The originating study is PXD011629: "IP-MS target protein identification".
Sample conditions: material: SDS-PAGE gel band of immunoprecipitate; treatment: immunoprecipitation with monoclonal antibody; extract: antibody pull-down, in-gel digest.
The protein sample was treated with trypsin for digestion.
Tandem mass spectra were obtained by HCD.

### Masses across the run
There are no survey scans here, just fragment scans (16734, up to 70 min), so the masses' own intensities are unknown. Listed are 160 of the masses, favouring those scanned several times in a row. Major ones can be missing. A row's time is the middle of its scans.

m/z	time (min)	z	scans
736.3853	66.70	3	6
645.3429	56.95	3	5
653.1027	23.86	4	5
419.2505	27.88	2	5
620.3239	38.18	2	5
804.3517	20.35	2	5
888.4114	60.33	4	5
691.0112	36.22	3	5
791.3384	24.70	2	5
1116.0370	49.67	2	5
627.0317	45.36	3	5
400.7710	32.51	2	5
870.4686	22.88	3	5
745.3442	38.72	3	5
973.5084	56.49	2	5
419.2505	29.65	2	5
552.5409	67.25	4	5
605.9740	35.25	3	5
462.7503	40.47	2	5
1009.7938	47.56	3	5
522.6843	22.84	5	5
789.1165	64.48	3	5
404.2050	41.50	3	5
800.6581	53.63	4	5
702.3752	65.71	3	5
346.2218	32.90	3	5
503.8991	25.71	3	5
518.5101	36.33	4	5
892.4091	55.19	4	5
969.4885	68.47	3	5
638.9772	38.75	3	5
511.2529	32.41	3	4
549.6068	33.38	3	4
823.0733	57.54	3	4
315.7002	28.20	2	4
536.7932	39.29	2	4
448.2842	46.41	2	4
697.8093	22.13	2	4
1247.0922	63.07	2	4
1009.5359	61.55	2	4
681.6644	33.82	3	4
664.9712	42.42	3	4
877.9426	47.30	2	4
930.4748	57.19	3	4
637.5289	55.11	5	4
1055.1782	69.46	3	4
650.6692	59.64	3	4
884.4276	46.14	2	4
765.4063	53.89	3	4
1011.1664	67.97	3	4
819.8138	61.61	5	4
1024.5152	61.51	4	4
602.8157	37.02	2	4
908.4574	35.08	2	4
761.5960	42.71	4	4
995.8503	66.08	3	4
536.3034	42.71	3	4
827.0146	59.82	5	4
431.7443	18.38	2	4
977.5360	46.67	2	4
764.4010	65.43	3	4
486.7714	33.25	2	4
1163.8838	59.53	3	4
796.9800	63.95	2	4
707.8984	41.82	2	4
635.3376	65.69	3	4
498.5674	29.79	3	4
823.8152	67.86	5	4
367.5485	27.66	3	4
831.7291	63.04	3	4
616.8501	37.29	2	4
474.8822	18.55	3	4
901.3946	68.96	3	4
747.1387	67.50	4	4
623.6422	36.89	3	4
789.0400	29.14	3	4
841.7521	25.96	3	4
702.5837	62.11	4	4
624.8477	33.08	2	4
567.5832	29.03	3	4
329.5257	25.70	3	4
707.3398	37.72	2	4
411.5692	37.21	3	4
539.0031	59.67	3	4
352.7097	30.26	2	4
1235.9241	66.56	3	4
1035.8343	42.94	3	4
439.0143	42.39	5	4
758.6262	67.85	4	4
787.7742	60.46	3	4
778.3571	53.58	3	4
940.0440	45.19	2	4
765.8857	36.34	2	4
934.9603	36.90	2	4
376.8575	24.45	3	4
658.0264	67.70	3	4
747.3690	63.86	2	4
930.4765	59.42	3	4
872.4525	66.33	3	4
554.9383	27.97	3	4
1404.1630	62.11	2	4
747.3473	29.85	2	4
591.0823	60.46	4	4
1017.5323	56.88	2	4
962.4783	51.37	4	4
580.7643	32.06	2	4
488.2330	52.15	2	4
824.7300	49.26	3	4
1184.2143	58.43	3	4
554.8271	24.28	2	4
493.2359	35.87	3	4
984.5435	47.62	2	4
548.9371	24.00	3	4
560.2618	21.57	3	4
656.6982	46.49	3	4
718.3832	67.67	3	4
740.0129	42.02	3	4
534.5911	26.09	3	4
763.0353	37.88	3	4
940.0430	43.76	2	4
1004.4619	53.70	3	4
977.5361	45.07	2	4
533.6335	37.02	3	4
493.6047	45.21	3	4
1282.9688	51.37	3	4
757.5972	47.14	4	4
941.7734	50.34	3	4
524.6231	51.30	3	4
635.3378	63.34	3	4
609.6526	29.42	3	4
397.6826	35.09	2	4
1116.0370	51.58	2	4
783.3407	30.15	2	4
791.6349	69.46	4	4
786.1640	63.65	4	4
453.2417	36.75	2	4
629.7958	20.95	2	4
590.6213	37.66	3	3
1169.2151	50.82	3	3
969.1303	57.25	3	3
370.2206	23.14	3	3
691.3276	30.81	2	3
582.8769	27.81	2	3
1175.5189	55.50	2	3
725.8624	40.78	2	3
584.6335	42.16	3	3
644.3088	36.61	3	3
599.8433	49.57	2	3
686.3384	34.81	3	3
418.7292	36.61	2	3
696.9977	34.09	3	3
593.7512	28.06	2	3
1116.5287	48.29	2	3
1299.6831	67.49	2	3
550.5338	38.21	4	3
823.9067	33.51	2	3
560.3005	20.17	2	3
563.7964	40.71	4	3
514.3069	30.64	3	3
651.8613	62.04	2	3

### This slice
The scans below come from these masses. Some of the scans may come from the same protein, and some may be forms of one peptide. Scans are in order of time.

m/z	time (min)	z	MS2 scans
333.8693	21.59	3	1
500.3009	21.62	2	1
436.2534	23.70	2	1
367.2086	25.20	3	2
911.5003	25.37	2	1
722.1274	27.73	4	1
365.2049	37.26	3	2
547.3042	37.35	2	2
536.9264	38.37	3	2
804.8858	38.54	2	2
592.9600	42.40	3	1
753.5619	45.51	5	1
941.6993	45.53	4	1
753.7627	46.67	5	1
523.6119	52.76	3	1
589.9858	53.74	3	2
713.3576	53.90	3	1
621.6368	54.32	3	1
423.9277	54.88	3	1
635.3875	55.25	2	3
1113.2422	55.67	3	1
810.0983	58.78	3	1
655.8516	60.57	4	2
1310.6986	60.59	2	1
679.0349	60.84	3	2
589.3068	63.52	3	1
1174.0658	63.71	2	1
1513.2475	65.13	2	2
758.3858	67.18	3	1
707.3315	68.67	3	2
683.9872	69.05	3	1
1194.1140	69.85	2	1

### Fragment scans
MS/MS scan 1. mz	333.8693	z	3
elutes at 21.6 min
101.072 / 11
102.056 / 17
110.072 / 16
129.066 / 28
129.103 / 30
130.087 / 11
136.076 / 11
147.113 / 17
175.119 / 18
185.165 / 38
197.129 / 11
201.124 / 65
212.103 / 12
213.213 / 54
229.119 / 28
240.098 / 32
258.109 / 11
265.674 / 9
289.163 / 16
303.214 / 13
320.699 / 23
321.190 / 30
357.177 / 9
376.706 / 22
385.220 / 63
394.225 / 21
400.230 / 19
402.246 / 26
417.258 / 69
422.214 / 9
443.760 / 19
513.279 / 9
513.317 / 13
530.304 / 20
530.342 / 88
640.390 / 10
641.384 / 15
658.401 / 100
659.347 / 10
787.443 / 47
Match: IVEQINRK
Conf.: 0.99
Could also be: none close
Ion assignments:
  147.113 y(1)
  303.214 y(2)
  417.258 y(3)
  530.342 y(4)
  265.674 y(4) 2+
  658.401 y(5)
  787.443 y(6)
  394.225 y(6) 2+
  443.760 y(7) 2+
  129.103 y(1)-H2O
  130.087 y(1)-NH3
  400.230 y(3)-NH3
  513.317 y(4)-NH3
  321.190 y(5)-NH3 2+
  385.220 y(6)-H2O 2+
  185.165 a(2)
  201.124 internal VE-CO
  229.119 internal VE
  240.098 internal EQ-H2O
  258.109 internal EQ
  357.177 internal VEQ
  101.072 imm(Q)
  102.056 imm(E)

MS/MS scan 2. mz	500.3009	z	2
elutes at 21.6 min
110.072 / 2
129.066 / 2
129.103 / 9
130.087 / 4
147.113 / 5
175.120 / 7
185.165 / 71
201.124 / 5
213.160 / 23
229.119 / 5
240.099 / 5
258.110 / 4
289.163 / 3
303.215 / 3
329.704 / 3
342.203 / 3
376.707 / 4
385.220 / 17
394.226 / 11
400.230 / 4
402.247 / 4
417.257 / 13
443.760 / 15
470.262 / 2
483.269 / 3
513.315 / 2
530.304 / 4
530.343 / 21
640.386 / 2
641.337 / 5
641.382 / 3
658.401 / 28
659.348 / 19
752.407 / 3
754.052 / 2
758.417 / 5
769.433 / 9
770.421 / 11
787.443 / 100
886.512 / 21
Same neutral mass as scan 1, in a different charge state and at about the same time. The peaks in common include that scan's y(1), y(2), y(3), y(4), y(5), y(6), y(6) 2+ and y(7) 2+.
Match: IVEQINRK
Conf.: 0.99
Could also be: none close
Ion assignments:
  147.113 y(1)
  303.215 y(2)
  417.257 y(3)
  530.343 y(4)
  658.401 y(5)
  329.704 y(5) 2+
  787.443 y(6)
  394.226 y(6) 2+
  886.512 y(7)
  443.760 y(7) 2+
  213.160 b(2)
  342.203 b(3)
  470.262 b(4)
  129.103 y(1)-H2O
  130.087 y(1)-NH3
  400.230 y(3)-NH3
  513.315 y(4)-NH3
  769.433 y(6)-H2O
  770.421 y(6)-NH3
  385.220 y(6)-H2O 2+
  185.165 a(2)
  201.124 internal VE-CO
  229.119 internal VE
  240.099 internal EQ-H2O
  258.110 internal EQ

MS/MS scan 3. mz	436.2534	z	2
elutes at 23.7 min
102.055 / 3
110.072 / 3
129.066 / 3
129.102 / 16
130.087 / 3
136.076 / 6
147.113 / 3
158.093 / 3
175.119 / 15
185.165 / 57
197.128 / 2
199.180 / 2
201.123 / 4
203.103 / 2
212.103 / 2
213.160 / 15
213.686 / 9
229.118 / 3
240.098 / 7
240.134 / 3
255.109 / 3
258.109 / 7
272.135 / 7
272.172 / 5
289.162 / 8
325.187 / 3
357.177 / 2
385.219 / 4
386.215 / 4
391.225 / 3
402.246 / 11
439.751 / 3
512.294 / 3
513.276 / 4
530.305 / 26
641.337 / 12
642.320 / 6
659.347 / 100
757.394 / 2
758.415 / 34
Relative to scan 1, the neutral mass is about 128.09 Da lighter. Moved by the same mass: that scan's y(2) to 175.119 (y(1) here), y(3) to 289.162 (y(2) here), y(4) to 402.246 (y(3) here), y(5) to 530.305 (y(4) here), y(6) to 659.347 (y(5) here).
Match: IVEQINR
Conf.: 0.99
Could also be: none close
Ion assignments:
  175.119 y(1)
  289.162 y(2)
  402.246 y(3)
  530.305 y(4)
  659.347 y(5)
  758.415 y(6)
  213.160 b(2)
  158.093 y(1)-NH3
  272.135 y(2)-NH3
  385.219 y(3)-NH3
  512.294 y(4)-H2O
  513.276 y(4)-NH3
  641.337 y(5)-H2O
  642.320 y(5)-NH3
  185.165 a(2)
  201.123 internal VE-CO
  229.118 internal VE
  240.098 internal EQ-H2O
  258.109 internal EQ
  357.177 internal VEQ
  102.055 imm(E)

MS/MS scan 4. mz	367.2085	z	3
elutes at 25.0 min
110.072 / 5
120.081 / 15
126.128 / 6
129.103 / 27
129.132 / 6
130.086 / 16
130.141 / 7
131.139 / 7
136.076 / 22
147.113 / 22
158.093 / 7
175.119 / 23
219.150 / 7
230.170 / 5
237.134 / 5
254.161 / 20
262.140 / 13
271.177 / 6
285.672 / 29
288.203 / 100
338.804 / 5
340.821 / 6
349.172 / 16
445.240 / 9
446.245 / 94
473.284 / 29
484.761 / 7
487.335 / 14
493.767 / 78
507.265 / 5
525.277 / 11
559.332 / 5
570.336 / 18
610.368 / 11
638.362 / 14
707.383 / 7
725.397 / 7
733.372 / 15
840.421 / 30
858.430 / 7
Match: LPRPSSLSDK
Conf.: 0.99
Could also be: none close
Ion assignments:
  147.113 y(1)
  262.140 y(2)
  349.172 y(3)
  733.372 y(7)
  445.240 y(8) 2+
  493.767 y(9) 2+
  638.362 b(6)
  129.103 y(1)-H2O
  130.086 y(1)-NH3
  484.761 y(9)-H2O 2+
  175.119 b(3)-H2O 2+
  610.368 a(6)
  525.277 internal PRPSS

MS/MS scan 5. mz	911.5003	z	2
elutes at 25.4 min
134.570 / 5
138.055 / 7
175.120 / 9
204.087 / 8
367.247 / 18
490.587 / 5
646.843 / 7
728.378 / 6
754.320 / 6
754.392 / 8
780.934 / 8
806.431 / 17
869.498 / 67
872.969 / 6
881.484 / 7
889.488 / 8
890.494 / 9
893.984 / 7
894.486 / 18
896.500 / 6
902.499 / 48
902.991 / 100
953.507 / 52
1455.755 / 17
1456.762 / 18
Against scan 4, this peptide measures about 722.38 Da heavier. Shifted by that mass, divided by the ion's charge: that scan's y(1) to 869.498 (y(7) here), y(7) to 1455.755 (y(13) here), y(8) 2+ to 806.431 (y(14) 2+ here).
Match: LPRPSSLSDKTQLHSR
Conf.: 0.90
Could also be: none close
Ion assignments:
  175.120 y(1)
  869.498 y(7)
  1455.755 y(13)
  728.378 y(13) 2+
  806.431 y(14) 2+
  367.247 b(3)
  953.507 b(9)
  780.934 b(14) 2+
  902.499 prec-H2O 2+
  902.991 prec-NH3 2+
  1456.762 y(13) M+1

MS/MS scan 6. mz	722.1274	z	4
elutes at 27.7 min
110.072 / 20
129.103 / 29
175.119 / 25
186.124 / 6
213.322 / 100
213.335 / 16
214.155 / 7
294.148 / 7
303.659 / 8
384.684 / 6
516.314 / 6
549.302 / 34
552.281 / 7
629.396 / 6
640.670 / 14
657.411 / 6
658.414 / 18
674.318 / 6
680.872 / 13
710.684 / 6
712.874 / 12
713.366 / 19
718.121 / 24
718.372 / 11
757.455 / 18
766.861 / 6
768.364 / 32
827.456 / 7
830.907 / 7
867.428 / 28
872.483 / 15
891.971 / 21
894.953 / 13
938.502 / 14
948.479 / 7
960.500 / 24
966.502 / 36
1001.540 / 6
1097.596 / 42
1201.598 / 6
Match: RQPQEEVVHEDQGKKPQDQLVIER
Conf.: 0.99
Could also be: none close
Ion assignments:
  175.119 y(1)
  516.314 y(4)
  629.396 y(5)
  757.455 y(6)
  872.483 y(7)
  1097.596 y(9)
  549.302 y(9) 2+
  827.456 y(14) 2+
  891.971 y(15) 2+
  960.500 y(16) 2+
  640.670 y(16) 3+
  768.364 b(6)
  384.684 b(6) 2+
  867.428 b(7)
  966.502 b(8)
  552.281 b(9) 2+
  674.318 b(11) 2+
  766.861 b(13) 2+
  830.907 b(14) 2+
  894.953 b(15) 2+
  938.502 a(8)
  186.124 internal GK
  110.072 imm(H)

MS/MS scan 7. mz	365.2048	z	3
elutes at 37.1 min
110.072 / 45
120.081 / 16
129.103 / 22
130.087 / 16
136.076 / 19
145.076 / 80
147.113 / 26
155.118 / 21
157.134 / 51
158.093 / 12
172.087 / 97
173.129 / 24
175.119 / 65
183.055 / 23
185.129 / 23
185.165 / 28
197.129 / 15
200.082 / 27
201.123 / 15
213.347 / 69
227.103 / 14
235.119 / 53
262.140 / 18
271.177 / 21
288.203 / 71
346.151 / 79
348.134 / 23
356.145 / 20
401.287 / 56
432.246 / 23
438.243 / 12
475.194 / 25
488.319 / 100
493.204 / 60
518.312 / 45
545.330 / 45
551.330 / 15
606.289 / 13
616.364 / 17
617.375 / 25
Match: HPEELSLLR
Conf.: 0.99
Could also be: none close
Ion assignments:
  175.119 y(1)
  288.203 y(2)
  401.287 y(3)
  488.319 y(4)
  235.119 b(2)
  493.204 b(4)
  606.289 b(5)
  158.093 y(1)-NH3
  271.177 y(2)-NH3
  346.151 b(3)-H2O
  475.194 b(4)-H2O
  173.129 internal LS-CO
  201.123 internal LS
  227.103 internal PE
  356.145 internal PEE
  110.072 imm(H)

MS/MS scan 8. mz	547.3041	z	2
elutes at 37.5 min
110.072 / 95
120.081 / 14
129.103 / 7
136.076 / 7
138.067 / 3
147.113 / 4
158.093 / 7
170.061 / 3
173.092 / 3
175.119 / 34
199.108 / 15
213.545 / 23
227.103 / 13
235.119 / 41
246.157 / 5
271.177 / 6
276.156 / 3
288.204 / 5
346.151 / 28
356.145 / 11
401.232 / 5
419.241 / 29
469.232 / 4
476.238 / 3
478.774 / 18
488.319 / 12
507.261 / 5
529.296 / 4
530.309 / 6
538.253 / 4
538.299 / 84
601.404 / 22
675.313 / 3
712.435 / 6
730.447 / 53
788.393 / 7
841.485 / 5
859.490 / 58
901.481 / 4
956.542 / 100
Same neutral mass as scan 7, in a different charge state and at about the same time. The peaks in common include scan 7's b(2), y(1), y(2) and y(4).
Match: HPEELSLLR
Conf.: 0.99
Could also be: none close
Ion assignments:
  175.119 y(1)
  288.204 y(2)
  488.319 y(4)
  601.404 y(5)
  730.447 y(6)
  859.490 y(7)
  956.542 y(8)
  478.774 y(8) 2+
  235.119 b(2)
  158.093 y(1)-NH3
  271.177 y(2)-NH3
  712.435 y(6)-H2O
  841.485 y(7)-H2O
  346.151 b(3)-H2O
  675.313 b(6)-H2O
  788.393 b(7)-H2O
  901.481 b(8)-H2O
  538.299 prec-H2O 2+
  199.108 internal PE-CO
  227.103 internal PE
  356.145 internal PEE
  469.232 internal PEEL
  110.072 imm(H)

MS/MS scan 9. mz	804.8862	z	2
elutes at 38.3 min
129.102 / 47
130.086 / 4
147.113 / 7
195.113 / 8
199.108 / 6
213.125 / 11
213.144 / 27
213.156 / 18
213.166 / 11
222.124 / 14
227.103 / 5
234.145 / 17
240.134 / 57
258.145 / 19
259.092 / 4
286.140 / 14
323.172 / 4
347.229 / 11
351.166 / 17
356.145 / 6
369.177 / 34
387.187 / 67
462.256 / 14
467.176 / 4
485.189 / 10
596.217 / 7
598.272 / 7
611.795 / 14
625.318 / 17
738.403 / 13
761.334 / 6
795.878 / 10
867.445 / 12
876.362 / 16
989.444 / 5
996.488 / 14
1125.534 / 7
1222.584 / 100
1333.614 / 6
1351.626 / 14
Match: EKEPEEELYDLSK
Conf.: 0.99
Could also be: none close
Ion assignments:
  147.113 y(1)
  234.145 y(2)
  347.229 y(3)
  462.256 y(4)
  625.318 y(5)
  738.403 y(6)
  867.445 y(7)
  996.488 y(8)
  1125.534 y(9)
  1222.584 y(10)
  611.795 y(10) 2+
  1351.626 y(11)
  258.145 b(2)
  387.187 b(3)
  129.102 y(1)-H2O
  130.086 y(1)-NH3
  1333.614 y(11)-H2O
  240.134 b(2)-H2O
  369.177 b(3)-H2O
  795.878 prec-H2O 2+
  199.108 internal EP-CO
  227.103 internal EP
  259.092 internal EE
  356.145 internal EPE
  485.189 internal EPEE
  598.272 internal PEEEL
  761.334 internal PEEELY

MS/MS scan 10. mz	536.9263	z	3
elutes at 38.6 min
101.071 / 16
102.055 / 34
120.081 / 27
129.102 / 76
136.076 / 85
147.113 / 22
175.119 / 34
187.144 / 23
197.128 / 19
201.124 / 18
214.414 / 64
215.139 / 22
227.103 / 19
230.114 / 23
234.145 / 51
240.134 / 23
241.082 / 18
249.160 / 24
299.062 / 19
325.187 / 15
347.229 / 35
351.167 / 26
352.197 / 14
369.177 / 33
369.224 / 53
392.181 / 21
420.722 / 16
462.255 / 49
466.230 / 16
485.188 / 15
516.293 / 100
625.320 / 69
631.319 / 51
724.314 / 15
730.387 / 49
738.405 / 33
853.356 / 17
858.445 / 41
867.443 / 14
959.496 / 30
Same neutral mass as scan 9, at another charge and at about the same time. Shared peaks include scan 9's y(1), y(2), y(3), y(4), y(5), y(6) and y(7).
Match: EKEPEEELYDLSK
Conf.: 0.99
Could also be: none close
Ion assignments:
  147.113 y(1)
  234.145 y(2)
  347.229 y(3)
  462.255 y(4)
  625.320 y(5)
  738.405 y(6)
  867.443 y(7)
  129.102 y(1)-H2O
  240.134 b(2)-H2O
  369.177 b(3)-H2O
  466.230 b(4)-H2O
  724.314 b(6)-H2O
  853.356 b(7)-H2O
  102.055 a(1)
  392.181 internal LYD
  485.188 internal EPEE
  136.076 imm(Y)
Probably co-isolated: ITQVDFPPR (2+, m/z 536.79): y(1) 175.119, b(2) 215.139, y(3) 369.224, y(4) 516.293, y(5) 631.319, y(6) 730.387, y(7) 858.445, y(8) 959.496

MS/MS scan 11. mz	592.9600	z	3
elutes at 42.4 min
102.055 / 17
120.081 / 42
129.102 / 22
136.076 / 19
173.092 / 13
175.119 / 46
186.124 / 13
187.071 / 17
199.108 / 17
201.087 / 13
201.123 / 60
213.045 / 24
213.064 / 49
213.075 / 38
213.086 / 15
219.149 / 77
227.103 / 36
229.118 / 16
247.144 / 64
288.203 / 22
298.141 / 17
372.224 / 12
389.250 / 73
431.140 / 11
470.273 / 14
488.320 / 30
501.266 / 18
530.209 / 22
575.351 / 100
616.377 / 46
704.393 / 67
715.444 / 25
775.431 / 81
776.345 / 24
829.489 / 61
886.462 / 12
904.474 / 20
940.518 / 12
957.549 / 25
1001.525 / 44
Match: VFVGEEDPEAESVTLR
Conf.: 0.99
Could also be: none close
Ion assignments:
  175.119 y(1)
  288.203 y(2)
  389.250 y(3)
  488.320 y(4)
  575.351 y(5)
  704.393 y(6)
  775.431 y(7)
  904.474 y(8)
  1001.525 y(9)
  501.266 y(9) 2+
  247.144 b(2)
  776.345 b(7)
  372.224 y(3)-NH3
  186.124 y(3)-H2O 2+
  886.462 y(8)-H2O
  219.149 a(2)
  173.092 internal EA-CO
  187.071 internal GE
  199.108 internal PE-CO
  201.087 internal EA
  201.123 internal VT
  213.086 internal DP
  227.103 internal PE
  298.141 internal PEA
  431.140 internal GEED
  102.055 imm(E)
  120.081 imm(F)

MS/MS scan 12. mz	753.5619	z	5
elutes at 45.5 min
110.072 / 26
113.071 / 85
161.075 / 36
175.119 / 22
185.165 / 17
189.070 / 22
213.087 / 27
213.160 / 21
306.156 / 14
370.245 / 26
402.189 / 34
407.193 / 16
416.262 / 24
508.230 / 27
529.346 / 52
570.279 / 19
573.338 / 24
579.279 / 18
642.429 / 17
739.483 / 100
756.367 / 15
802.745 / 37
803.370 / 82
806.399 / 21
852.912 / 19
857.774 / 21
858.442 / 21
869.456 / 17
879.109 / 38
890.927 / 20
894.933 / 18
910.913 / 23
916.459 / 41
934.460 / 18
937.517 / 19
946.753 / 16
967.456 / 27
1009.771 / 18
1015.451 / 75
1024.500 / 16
Match: GMPAHFSDSAQTEAC(+57.02)YHM(+15.99)LSRPQPPPDPLLLQR
Conf.: 0.90
Could also be: none close
Ion assignments:
  175.119 y(1)
  416.262 y(3)
  529.346 y(4)
  642.429 y(5)
  739.483 y(6)
  370.245 y(6) 2+
  573.338 y(10) 2+
  937.517 y(16) 2+
  879.109 y(22) 3+
  189.070 b(2)
  161.075 a(2)
  306.156 internal PAH
  407.193 internal PPPD
  110.072 imm(H)

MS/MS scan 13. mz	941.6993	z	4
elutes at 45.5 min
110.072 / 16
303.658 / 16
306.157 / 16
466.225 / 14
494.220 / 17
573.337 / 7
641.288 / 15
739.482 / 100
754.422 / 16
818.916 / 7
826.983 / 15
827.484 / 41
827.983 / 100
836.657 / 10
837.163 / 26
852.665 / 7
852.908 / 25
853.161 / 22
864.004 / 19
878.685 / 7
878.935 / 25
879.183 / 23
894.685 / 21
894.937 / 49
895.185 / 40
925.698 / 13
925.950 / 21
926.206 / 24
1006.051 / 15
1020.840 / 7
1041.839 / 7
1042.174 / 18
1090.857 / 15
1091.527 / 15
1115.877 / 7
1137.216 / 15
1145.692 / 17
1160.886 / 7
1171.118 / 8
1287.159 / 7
Match: GMPAHFSDSAQTEAC(+57.02)YHM(+15.99)LSRPQPPPDPLLLQR
Conf.: 0.60
Could also be: anything else (0.40)
Ion assignments:
  739.482 y(6)
  573.337 y(10) 2+
  864.004 y(15) 2+
  1006.051 y(17) 2+
  1041.839 y(27) 3+
  1090.857 y(28) 3+
  894.685 y(31) 4+
  494.220 b(5)
  641.288 b(6)
  466.225 a(5)
  925.698 prec-CH4SO 4+
  306.157 internal PAH
  110.072 imm(H)
  894.937 y(31) 4+ M+1
  895.185 y(31) 4+ M+2
  925.950 prec-CH4SO 4+ M+1
  926.206 prec-CH4SO 4+ M+2
  1042.174 y(27) 3+ M+1

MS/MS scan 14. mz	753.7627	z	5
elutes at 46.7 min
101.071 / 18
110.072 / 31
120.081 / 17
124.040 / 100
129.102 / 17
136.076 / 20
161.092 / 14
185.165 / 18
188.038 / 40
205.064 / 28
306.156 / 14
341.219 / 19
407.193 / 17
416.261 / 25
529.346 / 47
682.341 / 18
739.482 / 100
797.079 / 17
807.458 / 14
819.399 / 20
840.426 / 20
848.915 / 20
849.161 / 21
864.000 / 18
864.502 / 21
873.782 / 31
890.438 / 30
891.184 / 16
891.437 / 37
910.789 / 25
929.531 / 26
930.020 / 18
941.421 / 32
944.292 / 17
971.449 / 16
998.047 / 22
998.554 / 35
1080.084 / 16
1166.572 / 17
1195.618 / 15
Match: GM(+15.99)PAHFSDSAQTEAC(+57.02)YHMLSRPQPPPDPLLLQR selected as M+1
Conf.: 0.90
Could also be: none close
Ion assignments:
  416.261 y(3)
  529.346 y(4)
  739.482 y(6)
  807.458 y(14) 2+
  864.000 y(15) 2+
  998.047 y(17) 2+
  797.079 y(20) 3+
  873.782 y(22) 3+
  205.064 b(2)
  306.156 internal PAH
  407.193 internal PPPD
  101.071 imm(Q)
  110.072 imm(H)
  120.081 imm(F)
  136.076 imm(Y)
  864.502 y(15) 2+ M+1
  998.554 y(17) 2+ M+1

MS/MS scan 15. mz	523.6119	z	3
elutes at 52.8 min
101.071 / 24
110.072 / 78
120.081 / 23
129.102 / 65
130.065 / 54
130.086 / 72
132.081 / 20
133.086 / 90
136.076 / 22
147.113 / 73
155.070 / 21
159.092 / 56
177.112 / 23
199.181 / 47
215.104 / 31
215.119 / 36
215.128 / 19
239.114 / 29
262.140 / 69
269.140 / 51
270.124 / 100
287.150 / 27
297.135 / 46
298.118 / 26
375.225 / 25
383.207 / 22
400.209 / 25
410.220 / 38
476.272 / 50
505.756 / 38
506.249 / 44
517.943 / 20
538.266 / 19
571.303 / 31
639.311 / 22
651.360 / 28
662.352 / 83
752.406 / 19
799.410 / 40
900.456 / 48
Match: QWLLQTHWTLDK
Conf.: 0.99
Could also be: none close
Ion assignments:
  147.113 y(1)
  262.140 y(2)
  375.225 y(3)
  476.272 y(4)
  662.352 y(5)
  799.410 y(6)
  400.209 y(6) 2+
  900.456 y(7)
  571.303 y(9) 2+
  129.102 y(1)-H2O
  130.086 y(1)-NH3
  505.756 y(8)-H2O 2+
  506.249 y(8)-NH3 2+
  297.135 b(2)-H2O
  298.118 b(2)-NH3
  410.220 b(3)-H2O
  651.360 b(5)-H2O
  752.406 b(6)-H2O
  101.071 a(1)
  287.150 a(2)
  517.943 prec-NH3 3+
  239.114 internal TH
  110.072 imm(H)
  159.092 imm(W)

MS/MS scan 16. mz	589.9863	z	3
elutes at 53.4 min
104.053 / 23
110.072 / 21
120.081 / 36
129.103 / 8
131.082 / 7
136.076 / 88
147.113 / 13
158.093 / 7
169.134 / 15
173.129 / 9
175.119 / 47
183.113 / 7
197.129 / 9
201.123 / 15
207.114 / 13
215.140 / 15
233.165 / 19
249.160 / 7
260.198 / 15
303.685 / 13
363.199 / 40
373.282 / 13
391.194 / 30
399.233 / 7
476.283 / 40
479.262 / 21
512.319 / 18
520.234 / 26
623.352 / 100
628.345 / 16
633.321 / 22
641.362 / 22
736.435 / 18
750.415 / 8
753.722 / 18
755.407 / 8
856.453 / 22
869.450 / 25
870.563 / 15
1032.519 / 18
Match: IVHEYIGGYIFLSTR
Conf.: 0.99
Could also be: none close
Ion assignments:
  175.119 y(1)
  363.199 y(3)
  476.283 y(4)
  623.352 y(5)
  736.435 y(6)
  479.262 b(4)
  755.407 b(6)
  869.450 b(8)
  1032.519 b(9)
  158.093 y(1)-NH3
  173.129 internal LS-CO
  183.113 internal LS-H2O
  201.123 internal LS
  110.072 imm(H)
  120.081 imm(F)
  136.076 imm(Y)

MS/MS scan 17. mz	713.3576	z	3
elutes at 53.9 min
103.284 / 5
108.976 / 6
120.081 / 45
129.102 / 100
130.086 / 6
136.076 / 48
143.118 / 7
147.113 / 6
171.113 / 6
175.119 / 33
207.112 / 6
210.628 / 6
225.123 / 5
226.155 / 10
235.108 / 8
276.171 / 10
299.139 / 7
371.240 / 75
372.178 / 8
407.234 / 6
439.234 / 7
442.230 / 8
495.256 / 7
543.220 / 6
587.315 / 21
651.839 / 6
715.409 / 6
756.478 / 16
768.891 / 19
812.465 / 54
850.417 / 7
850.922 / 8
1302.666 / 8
Match: FKYYSFFDLDPKTDPVR
Conf.: 0.99
Could also be: none close
Ion assignments:
  175.119 y(1)
  371.240 y(3)
  587.315 y(5)
  715.409 y(6)
  812.465 y(7)
  1302.666 y(11)
  651.839 y(11) 2+
  768.891 y(13) 2+
  850.417 y(14) 2+
  276.171 b(2)
  439.234 b(3)
  207.112 internal SF-CO
  226.155 internal PK
  235.108 internal SF
  442.230 internal DPKT
  120.081 imm(F)
  136.076 imm(Y)
  850.922 y(14) 2+ M+1

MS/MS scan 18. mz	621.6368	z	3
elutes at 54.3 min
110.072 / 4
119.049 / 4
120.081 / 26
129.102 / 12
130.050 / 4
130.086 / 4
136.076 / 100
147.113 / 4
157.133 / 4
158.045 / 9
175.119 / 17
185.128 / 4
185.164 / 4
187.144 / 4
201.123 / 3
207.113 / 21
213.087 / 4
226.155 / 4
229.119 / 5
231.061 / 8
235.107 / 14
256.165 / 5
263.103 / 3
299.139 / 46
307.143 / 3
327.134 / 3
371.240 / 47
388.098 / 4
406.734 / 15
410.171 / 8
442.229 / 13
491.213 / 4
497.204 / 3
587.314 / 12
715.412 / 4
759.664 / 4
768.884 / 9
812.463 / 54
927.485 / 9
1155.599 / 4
Against scan 17, the neutral mass is about 275.16 Da lighter. Shared peaks include scan 17's y(1), y(3), y(5), y(6), y(7) and y(13) 2+.
Match: YYSFFDLDPKTDPVR
Conf.: 0.99
Could also be: none close
Ion assignments:
  175.119 y(1)
  371.240 y(3)
  587.314 y(5)
  715.412 y(6)
  812.463 y(7)
  406.734 y(7) 2+
  927.485 y(8)
  1155.599 y(10)
  768.884 y(13) 2+
  327.134 b(2)
  299.139 a(2)
  201.123 internal DL-CO
  207.113 internal SF-CO
  213.087 internal DP
  226.155 internal PK
  229.119 internal DL
  235.107 internal SF
  263.103 internal FD
  410.171 internal FFD
  442.229 internal DPKT
  491.213 internal FDLD
  497.204 internal SFFD
  120.081 imm(F)
  136.076 imm(Y)

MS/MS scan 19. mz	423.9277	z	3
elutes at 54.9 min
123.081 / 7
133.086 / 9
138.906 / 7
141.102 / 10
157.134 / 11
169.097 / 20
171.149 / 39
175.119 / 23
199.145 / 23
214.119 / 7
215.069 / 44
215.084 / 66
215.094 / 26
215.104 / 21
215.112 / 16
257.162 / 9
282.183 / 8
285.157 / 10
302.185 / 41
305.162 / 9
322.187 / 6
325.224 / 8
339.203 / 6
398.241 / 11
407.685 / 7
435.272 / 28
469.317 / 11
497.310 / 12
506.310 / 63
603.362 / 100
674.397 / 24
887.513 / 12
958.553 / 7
Match: VVLAGGVAPALFR
Conf.: 0.99
Could also be: none close
Ion assignments:
  175.119 y(1)
  322.187 y(2)
  435.272 y(3)
  506.310 y(4)
  603.362 y(5)
  302.185 y(5) 2+
  674.397 y(6)
  887.513 y(9)
  958.553 y(10)
  199.145 b(2)
  497.310 b(6)
  305.162 y(2)-NH3
  171.149 a(2)
  469.317 a(6)
  141.102 internal AP-CO
  169.097 internal AP
  214.119 internal GGV
  282.183 internal PAL
  285.157 internal AGGV
  339.203 internal VAPA

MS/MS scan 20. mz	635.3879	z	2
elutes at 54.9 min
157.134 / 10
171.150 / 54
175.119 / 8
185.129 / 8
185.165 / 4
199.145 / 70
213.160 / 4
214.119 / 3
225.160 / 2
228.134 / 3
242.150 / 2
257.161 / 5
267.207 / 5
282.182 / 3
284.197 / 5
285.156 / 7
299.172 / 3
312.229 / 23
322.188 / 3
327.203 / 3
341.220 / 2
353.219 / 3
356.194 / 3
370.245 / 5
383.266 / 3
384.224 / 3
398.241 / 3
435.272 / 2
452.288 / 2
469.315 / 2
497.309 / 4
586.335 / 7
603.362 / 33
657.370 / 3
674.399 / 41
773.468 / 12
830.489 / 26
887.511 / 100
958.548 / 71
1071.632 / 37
Same neutral mass as scan 19, in a different charge state and at about the same time. Recurring here: scan 19's b(6), y(1), y(2), y(3), y(5), y(6), y(9) and y(10).
Match: VVLAGGVAPALFR
Conf.: 0.99
Could also be: none close
Ion assignments:
  175.119 y(1)
  322.188 y(2)
  435.272 y(3)
  603.362 y(5)
  674.399 y(6)
  773.468 y(7)
  830.489 y(8)
  887.511 y(9)
  958.548 y(10)
  1071.632 y(11)
  199.145 b(2)
  312.229 b(3)
  383.266 b(4)
  497.309 b(6)
  586.335 y(5)-NH3
  657.370 y(6)-NH3
  171.150 a(2)
  469.315 a(6)
  157.134 internal LA-CO
  185.129 internal LA
  185.165 internal VL-CO
  213.160 internal VL
  214.119 internal GGV
  228.134 internal GVA
  242.150 internal LAG
  282.182 internal PAL
  284.197 internal VLA
  285.156 internal AGGV
  299.172 internal LAGG
  341.220 internal VLAG
  353.219 internal APAL

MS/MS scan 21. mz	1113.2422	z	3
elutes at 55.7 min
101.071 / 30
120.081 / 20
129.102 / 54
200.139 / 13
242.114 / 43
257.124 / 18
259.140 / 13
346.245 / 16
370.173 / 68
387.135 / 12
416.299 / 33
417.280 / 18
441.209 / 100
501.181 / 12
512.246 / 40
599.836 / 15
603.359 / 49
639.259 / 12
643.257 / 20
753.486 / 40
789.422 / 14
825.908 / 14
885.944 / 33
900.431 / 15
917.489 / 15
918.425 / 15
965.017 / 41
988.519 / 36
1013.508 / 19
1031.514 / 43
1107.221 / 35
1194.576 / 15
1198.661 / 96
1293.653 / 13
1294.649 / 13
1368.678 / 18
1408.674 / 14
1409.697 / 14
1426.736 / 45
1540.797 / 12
Match: no reliable match

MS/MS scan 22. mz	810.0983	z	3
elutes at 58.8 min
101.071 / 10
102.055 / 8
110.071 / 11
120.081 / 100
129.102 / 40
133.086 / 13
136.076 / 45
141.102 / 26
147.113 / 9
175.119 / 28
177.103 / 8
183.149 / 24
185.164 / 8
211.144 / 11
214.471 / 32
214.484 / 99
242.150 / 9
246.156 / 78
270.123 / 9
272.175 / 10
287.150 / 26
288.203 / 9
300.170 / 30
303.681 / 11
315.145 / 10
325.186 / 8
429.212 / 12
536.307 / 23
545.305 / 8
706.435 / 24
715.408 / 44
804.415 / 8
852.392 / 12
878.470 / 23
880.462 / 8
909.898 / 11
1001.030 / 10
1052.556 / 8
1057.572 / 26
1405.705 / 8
Match: QWLLQTHWTLDKYGILADAR
Conf.: 0.90
Could also be: none close
Ion assignments:
  175.119 y(1)
  246.156 y(2)
  545.305 y(5)
  715.408 y(7)
  878.470 y(8)
  880.462 y(15) 2+
  1001.030 y(17) 2+
  1057.572 y(18) 2+
  315.145 b(2)
  101.071 a(1)
  287.150 a(2)
  804.415 prec-NH3 3+
  110.071 imm(H)
  136.076 imm(Y)

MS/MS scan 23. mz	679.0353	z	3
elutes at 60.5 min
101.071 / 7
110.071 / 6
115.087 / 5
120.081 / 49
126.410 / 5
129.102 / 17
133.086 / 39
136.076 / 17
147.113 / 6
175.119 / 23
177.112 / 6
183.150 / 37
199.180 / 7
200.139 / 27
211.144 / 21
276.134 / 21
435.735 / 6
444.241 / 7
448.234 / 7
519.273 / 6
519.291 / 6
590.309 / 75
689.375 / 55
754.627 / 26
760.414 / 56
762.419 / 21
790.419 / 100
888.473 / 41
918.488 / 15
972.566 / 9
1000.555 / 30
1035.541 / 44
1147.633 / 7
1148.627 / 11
Match: LRASFSQPLFQAVAAIC(+57.02)R
Conf.: 0.99
Could also be: none close
Ion assignments:
  175.119 y(1)
  448.234 y(3)
  519.273 y(4)
  590.309 y(5)
  689.375 y(6)
  760.414 y(7)
  888.473 y(8)
  1035.541 y(9)
  1148.627 y(10)
  790.419 b(7)
  444.241 b(8) 2+
  1000.555 b(9)
  1147.633 b(10)
  972.566 a(9)
  183.150 internal PL-CO
  211.144 internal PL
  276.134 internal FQ
  101.071 imm(Q)
  120.081 imm(F)

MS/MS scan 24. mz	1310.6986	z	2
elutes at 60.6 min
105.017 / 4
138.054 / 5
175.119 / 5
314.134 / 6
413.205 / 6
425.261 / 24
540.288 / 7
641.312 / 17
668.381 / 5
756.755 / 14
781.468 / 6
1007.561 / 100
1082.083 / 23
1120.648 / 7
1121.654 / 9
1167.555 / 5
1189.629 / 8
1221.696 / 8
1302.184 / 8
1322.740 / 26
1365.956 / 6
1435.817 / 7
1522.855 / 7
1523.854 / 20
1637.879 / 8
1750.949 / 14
Match: LEGSAPTDVLDSLTTIPELKDHLR
Conf.: 0.99
Could also be: none close
Ion assignments:
  175.119 y(1)
  425.261 y(3)
  540.288 y(4)
  668.381 y(5)
  781.468 y(6)
  1007.561 y(8)
  1120.648 y(9)
  1221.696 y(10)
  1322.740 y(11)
  1435.817 y(12)
  1522.855 y(13)
  1637.879 y(14)
  1750.949 y(15)
  1082.083 y(19) 2+
  1189.629 y(22) 2+
  1167.555 b(12)-H2O
  1302.184 prec-NH3 2+
  314.134 internal PTD
  413.205 internal PTDV
  641.312 internal PTDVLD
  1121.654 y(9) M+1

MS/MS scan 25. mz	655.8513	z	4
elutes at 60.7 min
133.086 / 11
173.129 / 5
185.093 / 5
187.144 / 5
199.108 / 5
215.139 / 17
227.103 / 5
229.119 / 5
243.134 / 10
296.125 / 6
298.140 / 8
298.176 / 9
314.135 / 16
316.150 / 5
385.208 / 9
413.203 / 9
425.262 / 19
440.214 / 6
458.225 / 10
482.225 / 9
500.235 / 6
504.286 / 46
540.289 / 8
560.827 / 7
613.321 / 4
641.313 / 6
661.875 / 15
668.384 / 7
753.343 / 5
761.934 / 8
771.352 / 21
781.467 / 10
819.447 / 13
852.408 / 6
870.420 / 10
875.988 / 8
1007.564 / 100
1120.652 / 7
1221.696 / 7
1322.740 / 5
Same neutral mass as scan 24, at another charge and at about the same time. The peaks in common include scan 24's y(3), y(4), y(5), y(6), y(8), y(9), y(10) and y(11).
Match: LEGSAPTDVLDSLTTIPELKDHLR
Conf.: 0.99
Could also be: none close
Ion assignments:
  425.262 y(3)
  540.289 y(4)
  668.384 y(5)
  781.467 y(6)
  1007.564 y(8)
  504.286 y(8) 2+
  1120.652 y(9)
  560.827 y(9) 2+
  1221.696 y(10)
  1322.740 y(11)
  661.875 y(11) 2+
  761.934 y(13) 2+
  819.447 y(14) 2+
  875.988 y(15) 2+
  243.134 b(2)
  458.225 b(5)
  771.352 b(8)
  870.420 b(9)
  440.214 b(5)-H2O
  753.343 b(8)-H2O
  852.408 b(9)-H2O
  215.139 a(2)
  199.108 internal PT
  227.103 internal PE
  229.119 internal LD
  296.125 internal PTD-H2O
  298.140 internal TDV-H2O
  314.135 internal PTD
  316.150 internal TDV
  413.203 internal PTDV
  641.313 internal PTDVLD

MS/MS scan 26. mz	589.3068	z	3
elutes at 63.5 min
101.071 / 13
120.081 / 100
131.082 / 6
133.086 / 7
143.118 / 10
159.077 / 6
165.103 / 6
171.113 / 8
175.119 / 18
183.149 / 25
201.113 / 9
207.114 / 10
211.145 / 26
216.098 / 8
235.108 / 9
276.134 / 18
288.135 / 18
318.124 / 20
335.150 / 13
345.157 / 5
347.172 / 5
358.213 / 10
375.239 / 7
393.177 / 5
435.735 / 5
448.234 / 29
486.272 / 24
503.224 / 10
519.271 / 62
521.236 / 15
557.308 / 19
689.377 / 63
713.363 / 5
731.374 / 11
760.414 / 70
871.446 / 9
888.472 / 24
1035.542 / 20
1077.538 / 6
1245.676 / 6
Relative to scan 23, the neutral mass is about 269.19 Da lighter. The peaks in common include that scan's y(1), y(3), y(4), y(6), y(7), y(8) and y(9). Moved by the same mass: scan 23's b(7) to 521.236 (b(5) here), b(9) to 731.374 (b(7) here).
Match: ASFSQPLFQAVAAIC(+57.02)R
Conf.: 0.99
Could also be: none close
Ion assignments:
  175.119 y(1)
  335.150 y(2)
  448.234 y(3)
  519.271 y(4)
  689.377 y(6)
  760.414 y(7)
  888.472 y(8)
  1035.542 y(9)
  1245.676 y(11)
  159.077 b(2)
  393.177 b(4)
  521.236 b(5)
  731.374 b(7)
  1077.538 b(10)
  318.124 y(2)-NH3
  871.446 y(8)-NH3
  288.135 b(3)-H2O
  503.224 b(5)-H2O
  713.363 b(7)-H2O
  131.082 a(2)
  143.118 internal AV-CO
  171.113 internal AV
  183.149 internal PL-CO
  207.114 internal SF-CO
  211.145 internal PL
  216.098 internal SQ
  235.108 internal SF
  276.134 internal FQ
  345.157 internal AIC(+57.02)
  347.172 internal FQA
  358.213 internal PLF
  486.272 internal QPLF
  557.308 internal PLFQA
  101.071 imm(Q)
  120.081 imm(F)

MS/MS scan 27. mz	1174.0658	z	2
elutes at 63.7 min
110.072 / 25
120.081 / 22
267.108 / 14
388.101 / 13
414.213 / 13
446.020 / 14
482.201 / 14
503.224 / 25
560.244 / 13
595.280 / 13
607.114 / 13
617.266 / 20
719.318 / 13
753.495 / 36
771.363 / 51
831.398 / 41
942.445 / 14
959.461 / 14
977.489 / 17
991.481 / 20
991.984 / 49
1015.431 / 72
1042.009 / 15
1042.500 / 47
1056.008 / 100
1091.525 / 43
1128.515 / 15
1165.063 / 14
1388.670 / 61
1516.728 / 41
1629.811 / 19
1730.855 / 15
Match: ARGEELDEDLFLQLTGGHEAF
Conf.: 0.99
Could also be: none close
Ion assignments:
  503.224 y(4)
  560.244 y(5)
  617.266 y(6)
  831.398 y(8)
  959.461 y(9)
  414.213 b(4)
  771.363 b(7)
  1015.431 b(9)
  1128.515 b(10)
  1388.670 b(12)
  1516.728 b(13)
  1629.811 b(14)
  1730.855 b(15)
  991.481 b(18) 2+
  1056.008 b(19) 2+
  1091.525 b(20) 2+
  1165.063 prec-H2O 2+
  267.108 internal HE
  110.072 imm(H)
  120.081 imm(F)

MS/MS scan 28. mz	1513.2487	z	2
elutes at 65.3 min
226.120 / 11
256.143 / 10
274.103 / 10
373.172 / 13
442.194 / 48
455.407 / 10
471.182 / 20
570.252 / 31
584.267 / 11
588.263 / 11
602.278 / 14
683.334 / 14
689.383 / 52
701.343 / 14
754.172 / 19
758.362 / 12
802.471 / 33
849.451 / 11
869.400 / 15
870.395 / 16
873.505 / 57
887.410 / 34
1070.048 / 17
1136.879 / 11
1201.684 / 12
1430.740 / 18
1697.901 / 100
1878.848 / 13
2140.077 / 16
Match: LSQSGEVGEPAGTDPGLDDLDVALSNLEVK
Conf.: 0.90
Could also be: none close
Ion assignments:
  689.383 y(6)
  802.471 y(7)
  873.505 y(8)
  1430.740 y(13)
  1697.901 y(16)
  849.451 y(16) 2+
  1070.048 y(21) 2+
  602.278 b(6)
  701.343 b(7)
  758.362 b(8)
  887.410 b(9)
  584.267 b(6)-H2O
  683.334 b(7)-H2O
  869.400 b(9)-H2O
  870.395 b(9)-NH3
  226.120 internal PAG
  274.103 internal SGE
  373.172 internal SGEV
  442.194 internal PAGTD

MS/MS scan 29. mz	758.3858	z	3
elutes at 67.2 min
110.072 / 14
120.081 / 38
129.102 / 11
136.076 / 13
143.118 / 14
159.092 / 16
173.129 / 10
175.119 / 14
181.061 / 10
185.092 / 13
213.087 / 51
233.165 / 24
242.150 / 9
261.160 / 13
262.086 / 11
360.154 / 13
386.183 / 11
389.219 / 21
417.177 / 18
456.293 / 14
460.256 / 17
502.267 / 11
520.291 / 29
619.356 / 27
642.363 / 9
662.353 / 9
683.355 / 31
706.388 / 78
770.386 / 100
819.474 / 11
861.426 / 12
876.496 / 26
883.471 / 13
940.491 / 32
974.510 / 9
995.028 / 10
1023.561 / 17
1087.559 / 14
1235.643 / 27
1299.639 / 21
Match: FIQAWQSLPDFGISYVM(+15.99)VR
Conf.: 0.99
Could also be: none close
Ion assignments:
  175.119 y(1)
  520.291 y(4)
  683.355 y(5)
  770.386 y(6)
  883.471 y(7)
  940.491 y(8)
  1087.559 y(9)
  1299.639 y(11)
  261.160 b(2)
  389.219 b(3)
  460.256 b(4)
  861.426 b(7)
  974.510 b(8)
  456.293 y(4)-CH4SO
  619.356 y(5)-CH4SO
  706.388 y(6)-CH4SO
  819.474 y(7)-CH4SO
  876.496 y(8)-CH4SO
  1023.561 y(9)-CH4SO
  1235.643 y(11)-CH4SO
  233.165 a(2)
  185.092 internal PD-CO
  213.087 internal PD
  242.150 internal IQ
  360.154 internal PDF
  386.183 internal QAW
  417.177 internal PDFG
  120.081 imm(F)
  136.076 imm(Y)
  159.092 imm(W)

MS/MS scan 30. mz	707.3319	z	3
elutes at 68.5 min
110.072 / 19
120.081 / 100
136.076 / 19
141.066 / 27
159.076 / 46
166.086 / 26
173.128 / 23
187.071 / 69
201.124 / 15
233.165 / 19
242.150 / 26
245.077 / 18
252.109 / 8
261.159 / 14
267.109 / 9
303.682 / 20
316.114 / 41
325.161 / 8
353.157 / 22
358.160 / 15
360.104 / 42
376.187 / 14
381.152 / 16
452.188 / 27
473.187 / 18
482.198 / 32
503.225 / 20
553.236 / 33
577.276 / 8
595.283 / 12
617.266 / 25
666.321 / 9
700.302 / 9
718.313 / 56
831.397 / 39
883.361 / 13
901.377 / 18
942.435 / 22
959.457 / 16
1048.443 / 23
Relative to scan 27, this peptide measures about 227.14 Da lighter. The peaks in common include scan 27's y(4), y(6), y(8) and y(9). Shifted by that mass, divided by the ion's charge: that scan's b(4) to 187.071 (b(2) here), b(10) to 901.377 (b(8) here), b(19) 2+ to 942.435 (b(17) 2+ here).
Match: GEELDEDLFLQLTGGHEAF
Conf.: 0.99
Could also be: none close
Ion assignments:
  166.086 y(1)
  503.225 y(4)
  617.266 y(6)
  718.313 y(7)
  831.397 y(8)
  959.457 y(9)
  187.071 b(2)
  316.114 b(3)
  901.377 b(8)
  1048.443 b(9)
  942.435 b(17) 2+
  700.302 y(7)-H2O
  883.361 b(8)-H2O
  159.076 a(2)
  233.165 internal LF-CO
  242.150 internal LQ
  245.077 internal DE
  252.109 internal GGH
  261.159 internal LF
  267.109 internal HE
  353.157 internal TGGH
  358.160 internal ELD
  360.104 internal DED
  376.187 internal DLF
  381.152 internal GGHE
  473.187 internal LDED
  110.072 imm(H)
  120.081 imm(F)

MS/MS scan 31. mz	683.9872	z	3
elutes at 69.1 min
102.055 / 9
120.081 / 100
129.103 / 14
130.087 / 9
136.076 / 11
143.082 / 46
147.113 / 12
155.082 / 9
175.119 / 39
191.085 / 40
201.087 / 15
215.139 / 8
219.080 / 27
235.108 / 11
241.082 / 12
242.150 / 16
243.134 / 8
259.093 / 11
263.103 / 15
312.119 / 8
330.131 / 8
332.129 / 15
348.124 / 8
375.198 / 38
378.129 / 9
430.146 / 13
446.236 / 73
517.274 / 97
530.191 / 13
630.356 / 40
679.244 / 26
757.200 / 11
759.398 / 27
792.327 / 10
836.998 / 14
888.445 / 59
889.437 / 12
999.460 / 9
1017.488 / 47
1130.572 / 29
Match: no peptide assigned

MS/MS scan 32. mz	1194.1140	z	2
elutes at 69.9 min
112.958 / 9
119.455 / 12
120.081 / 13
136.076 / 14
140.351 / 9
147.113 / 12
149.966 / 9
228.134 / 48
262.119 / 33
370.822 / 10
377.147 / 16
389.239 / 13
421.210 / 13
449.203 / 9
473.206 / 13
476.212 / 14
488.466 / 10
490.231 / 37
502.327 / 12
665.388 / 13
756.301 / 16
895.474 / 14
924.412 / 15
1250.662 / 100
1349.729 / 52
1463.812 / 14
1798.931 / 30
Match: INFDNTGYIVGANIETYLLEK
Conf.: 0.90
Could also be: none close
Ion assignments:
  147.113 y(1)
  389.239 y(3)
  502.327 y(4)
  665.388 y(5)
  895.474 y(7)
  1250.662 y(11)
  1349.729 y(12)
  228.134 b(2)
  490.231 b(4)
  473.206 b(4)-NH3
  262.119 internal NF
  377.147 internal NFD
  120.081 imm(F)
  136.076 imm(Y)

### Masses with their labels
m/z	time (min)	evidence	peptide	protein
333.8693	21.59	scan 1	IVEQINRK	FERMT3
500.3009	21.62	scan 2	IVEQINRK	FERMT3
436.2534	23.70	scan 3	IVEQINR	FERMT3
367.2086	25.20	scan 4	LPRPSSLSDK	FERMT3
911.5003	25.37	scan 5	LPRPSSLSDKTQLHSR	FERMT3
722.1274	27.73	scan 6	RQPQEEVVHEDQGKKPQDQLVIER	LMO7
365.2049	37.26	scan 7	HPEELSLLR	FERMT3 (or a close relative)
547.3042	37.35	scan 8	HPEELSLLR	FERMT3 (or a close relative)
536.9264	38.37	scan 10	EKEPEEELYDLSK	FERMT3
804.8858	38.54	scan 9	EKEPEEELYDLSK	FERMT3
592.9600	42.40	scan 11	VFVGEEDPEAESVTLR	FERMT3
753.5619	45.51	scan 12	GMPAHFSDSAQTEAC(+57.02)YHM(+15.99)LSRPQPPPDPLLLQR	FERMT3
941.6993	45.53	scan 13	GMPAHFSDSAQTEAC(+57.02)YHM(+15.99)LSRPQPPPDPLLLQR (uncertain)	FERMT3, if the peptide is right
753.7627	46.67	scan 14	GM(+15.99)PAHFSDSAQTEAC(+57.02)YHMLSRPQPPPDPLLLQR selected as M+1	FERMT3
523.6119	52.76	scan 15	QWLLQTHWTLDK	FERMT3
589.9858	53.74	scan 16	IVHEYIGGYIFLSTR	FERMT3 (or a close relative)
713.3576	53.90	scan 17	FKYYSFFDLDPKTDPVR	FERMT3
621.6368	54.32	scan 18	YYSFFDLDPKTDPVR	FERMT3
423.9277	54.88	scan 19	VVLAGGVAPALFR	FERMT3
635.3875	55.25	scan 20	VVLAGGVAPALFR	FERMT3
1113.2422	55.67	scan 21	unknown	-
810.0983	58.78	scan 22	QWLLQTHWTLDKYGILADAR	FERMT3
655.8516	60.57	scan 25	LEGSAPTDVLDSLTTIPELKDHLR	FERMT3
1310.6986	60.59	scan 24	LEGSAPTDVLDSLTTIPELKDHLR	FERMT3
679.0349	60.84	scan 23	LRASFSQPLFQAVAAIC(+57.02)R	FERMT3
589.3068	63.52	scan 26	ASFSQPLFQAVAAIC(+57.02)R	FERMT3
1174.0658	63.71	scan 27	ARGEELDEDLFLQLTGGHEAF	FERMT3
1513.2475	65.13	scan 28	LSQSGEVGEPAGTDPGLDDLDVALSNLEVK	FERMT3
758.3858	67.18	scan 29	FIQAWQSLPDFGISYVM(+15.99)VR	FERMT3
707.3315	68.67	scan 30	GEELDEDLFLQLTGGHEAF	FERMT3
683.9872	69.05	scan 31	unknown	-
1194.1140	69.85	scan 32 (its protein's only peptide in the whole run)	INFDNTGYIVGANIETYLLEK	myh11b (rests on one peptide)

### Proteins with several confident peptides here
- Scans 1, 2, 3, 4, 5, 7, 8, 9, 10, 11, 12, 14, 15, 16, 17, 18, 19, 20, 22, 23, 24, 25, 26, 27, 28, 29 and 30: 21 peptides of Fermitin family homolog 3 (FERMT3, Q86UX7, Homo sapiens). These scans cover residues 20-35, 49-56, 71-90, 112-129, 135-143, 154-228, 251-267, 304-357, 543-561, 630-644 and 647-667 of its 667 residues. 2 of the peptides could also come from a close relative. Scan 13 may belong here too.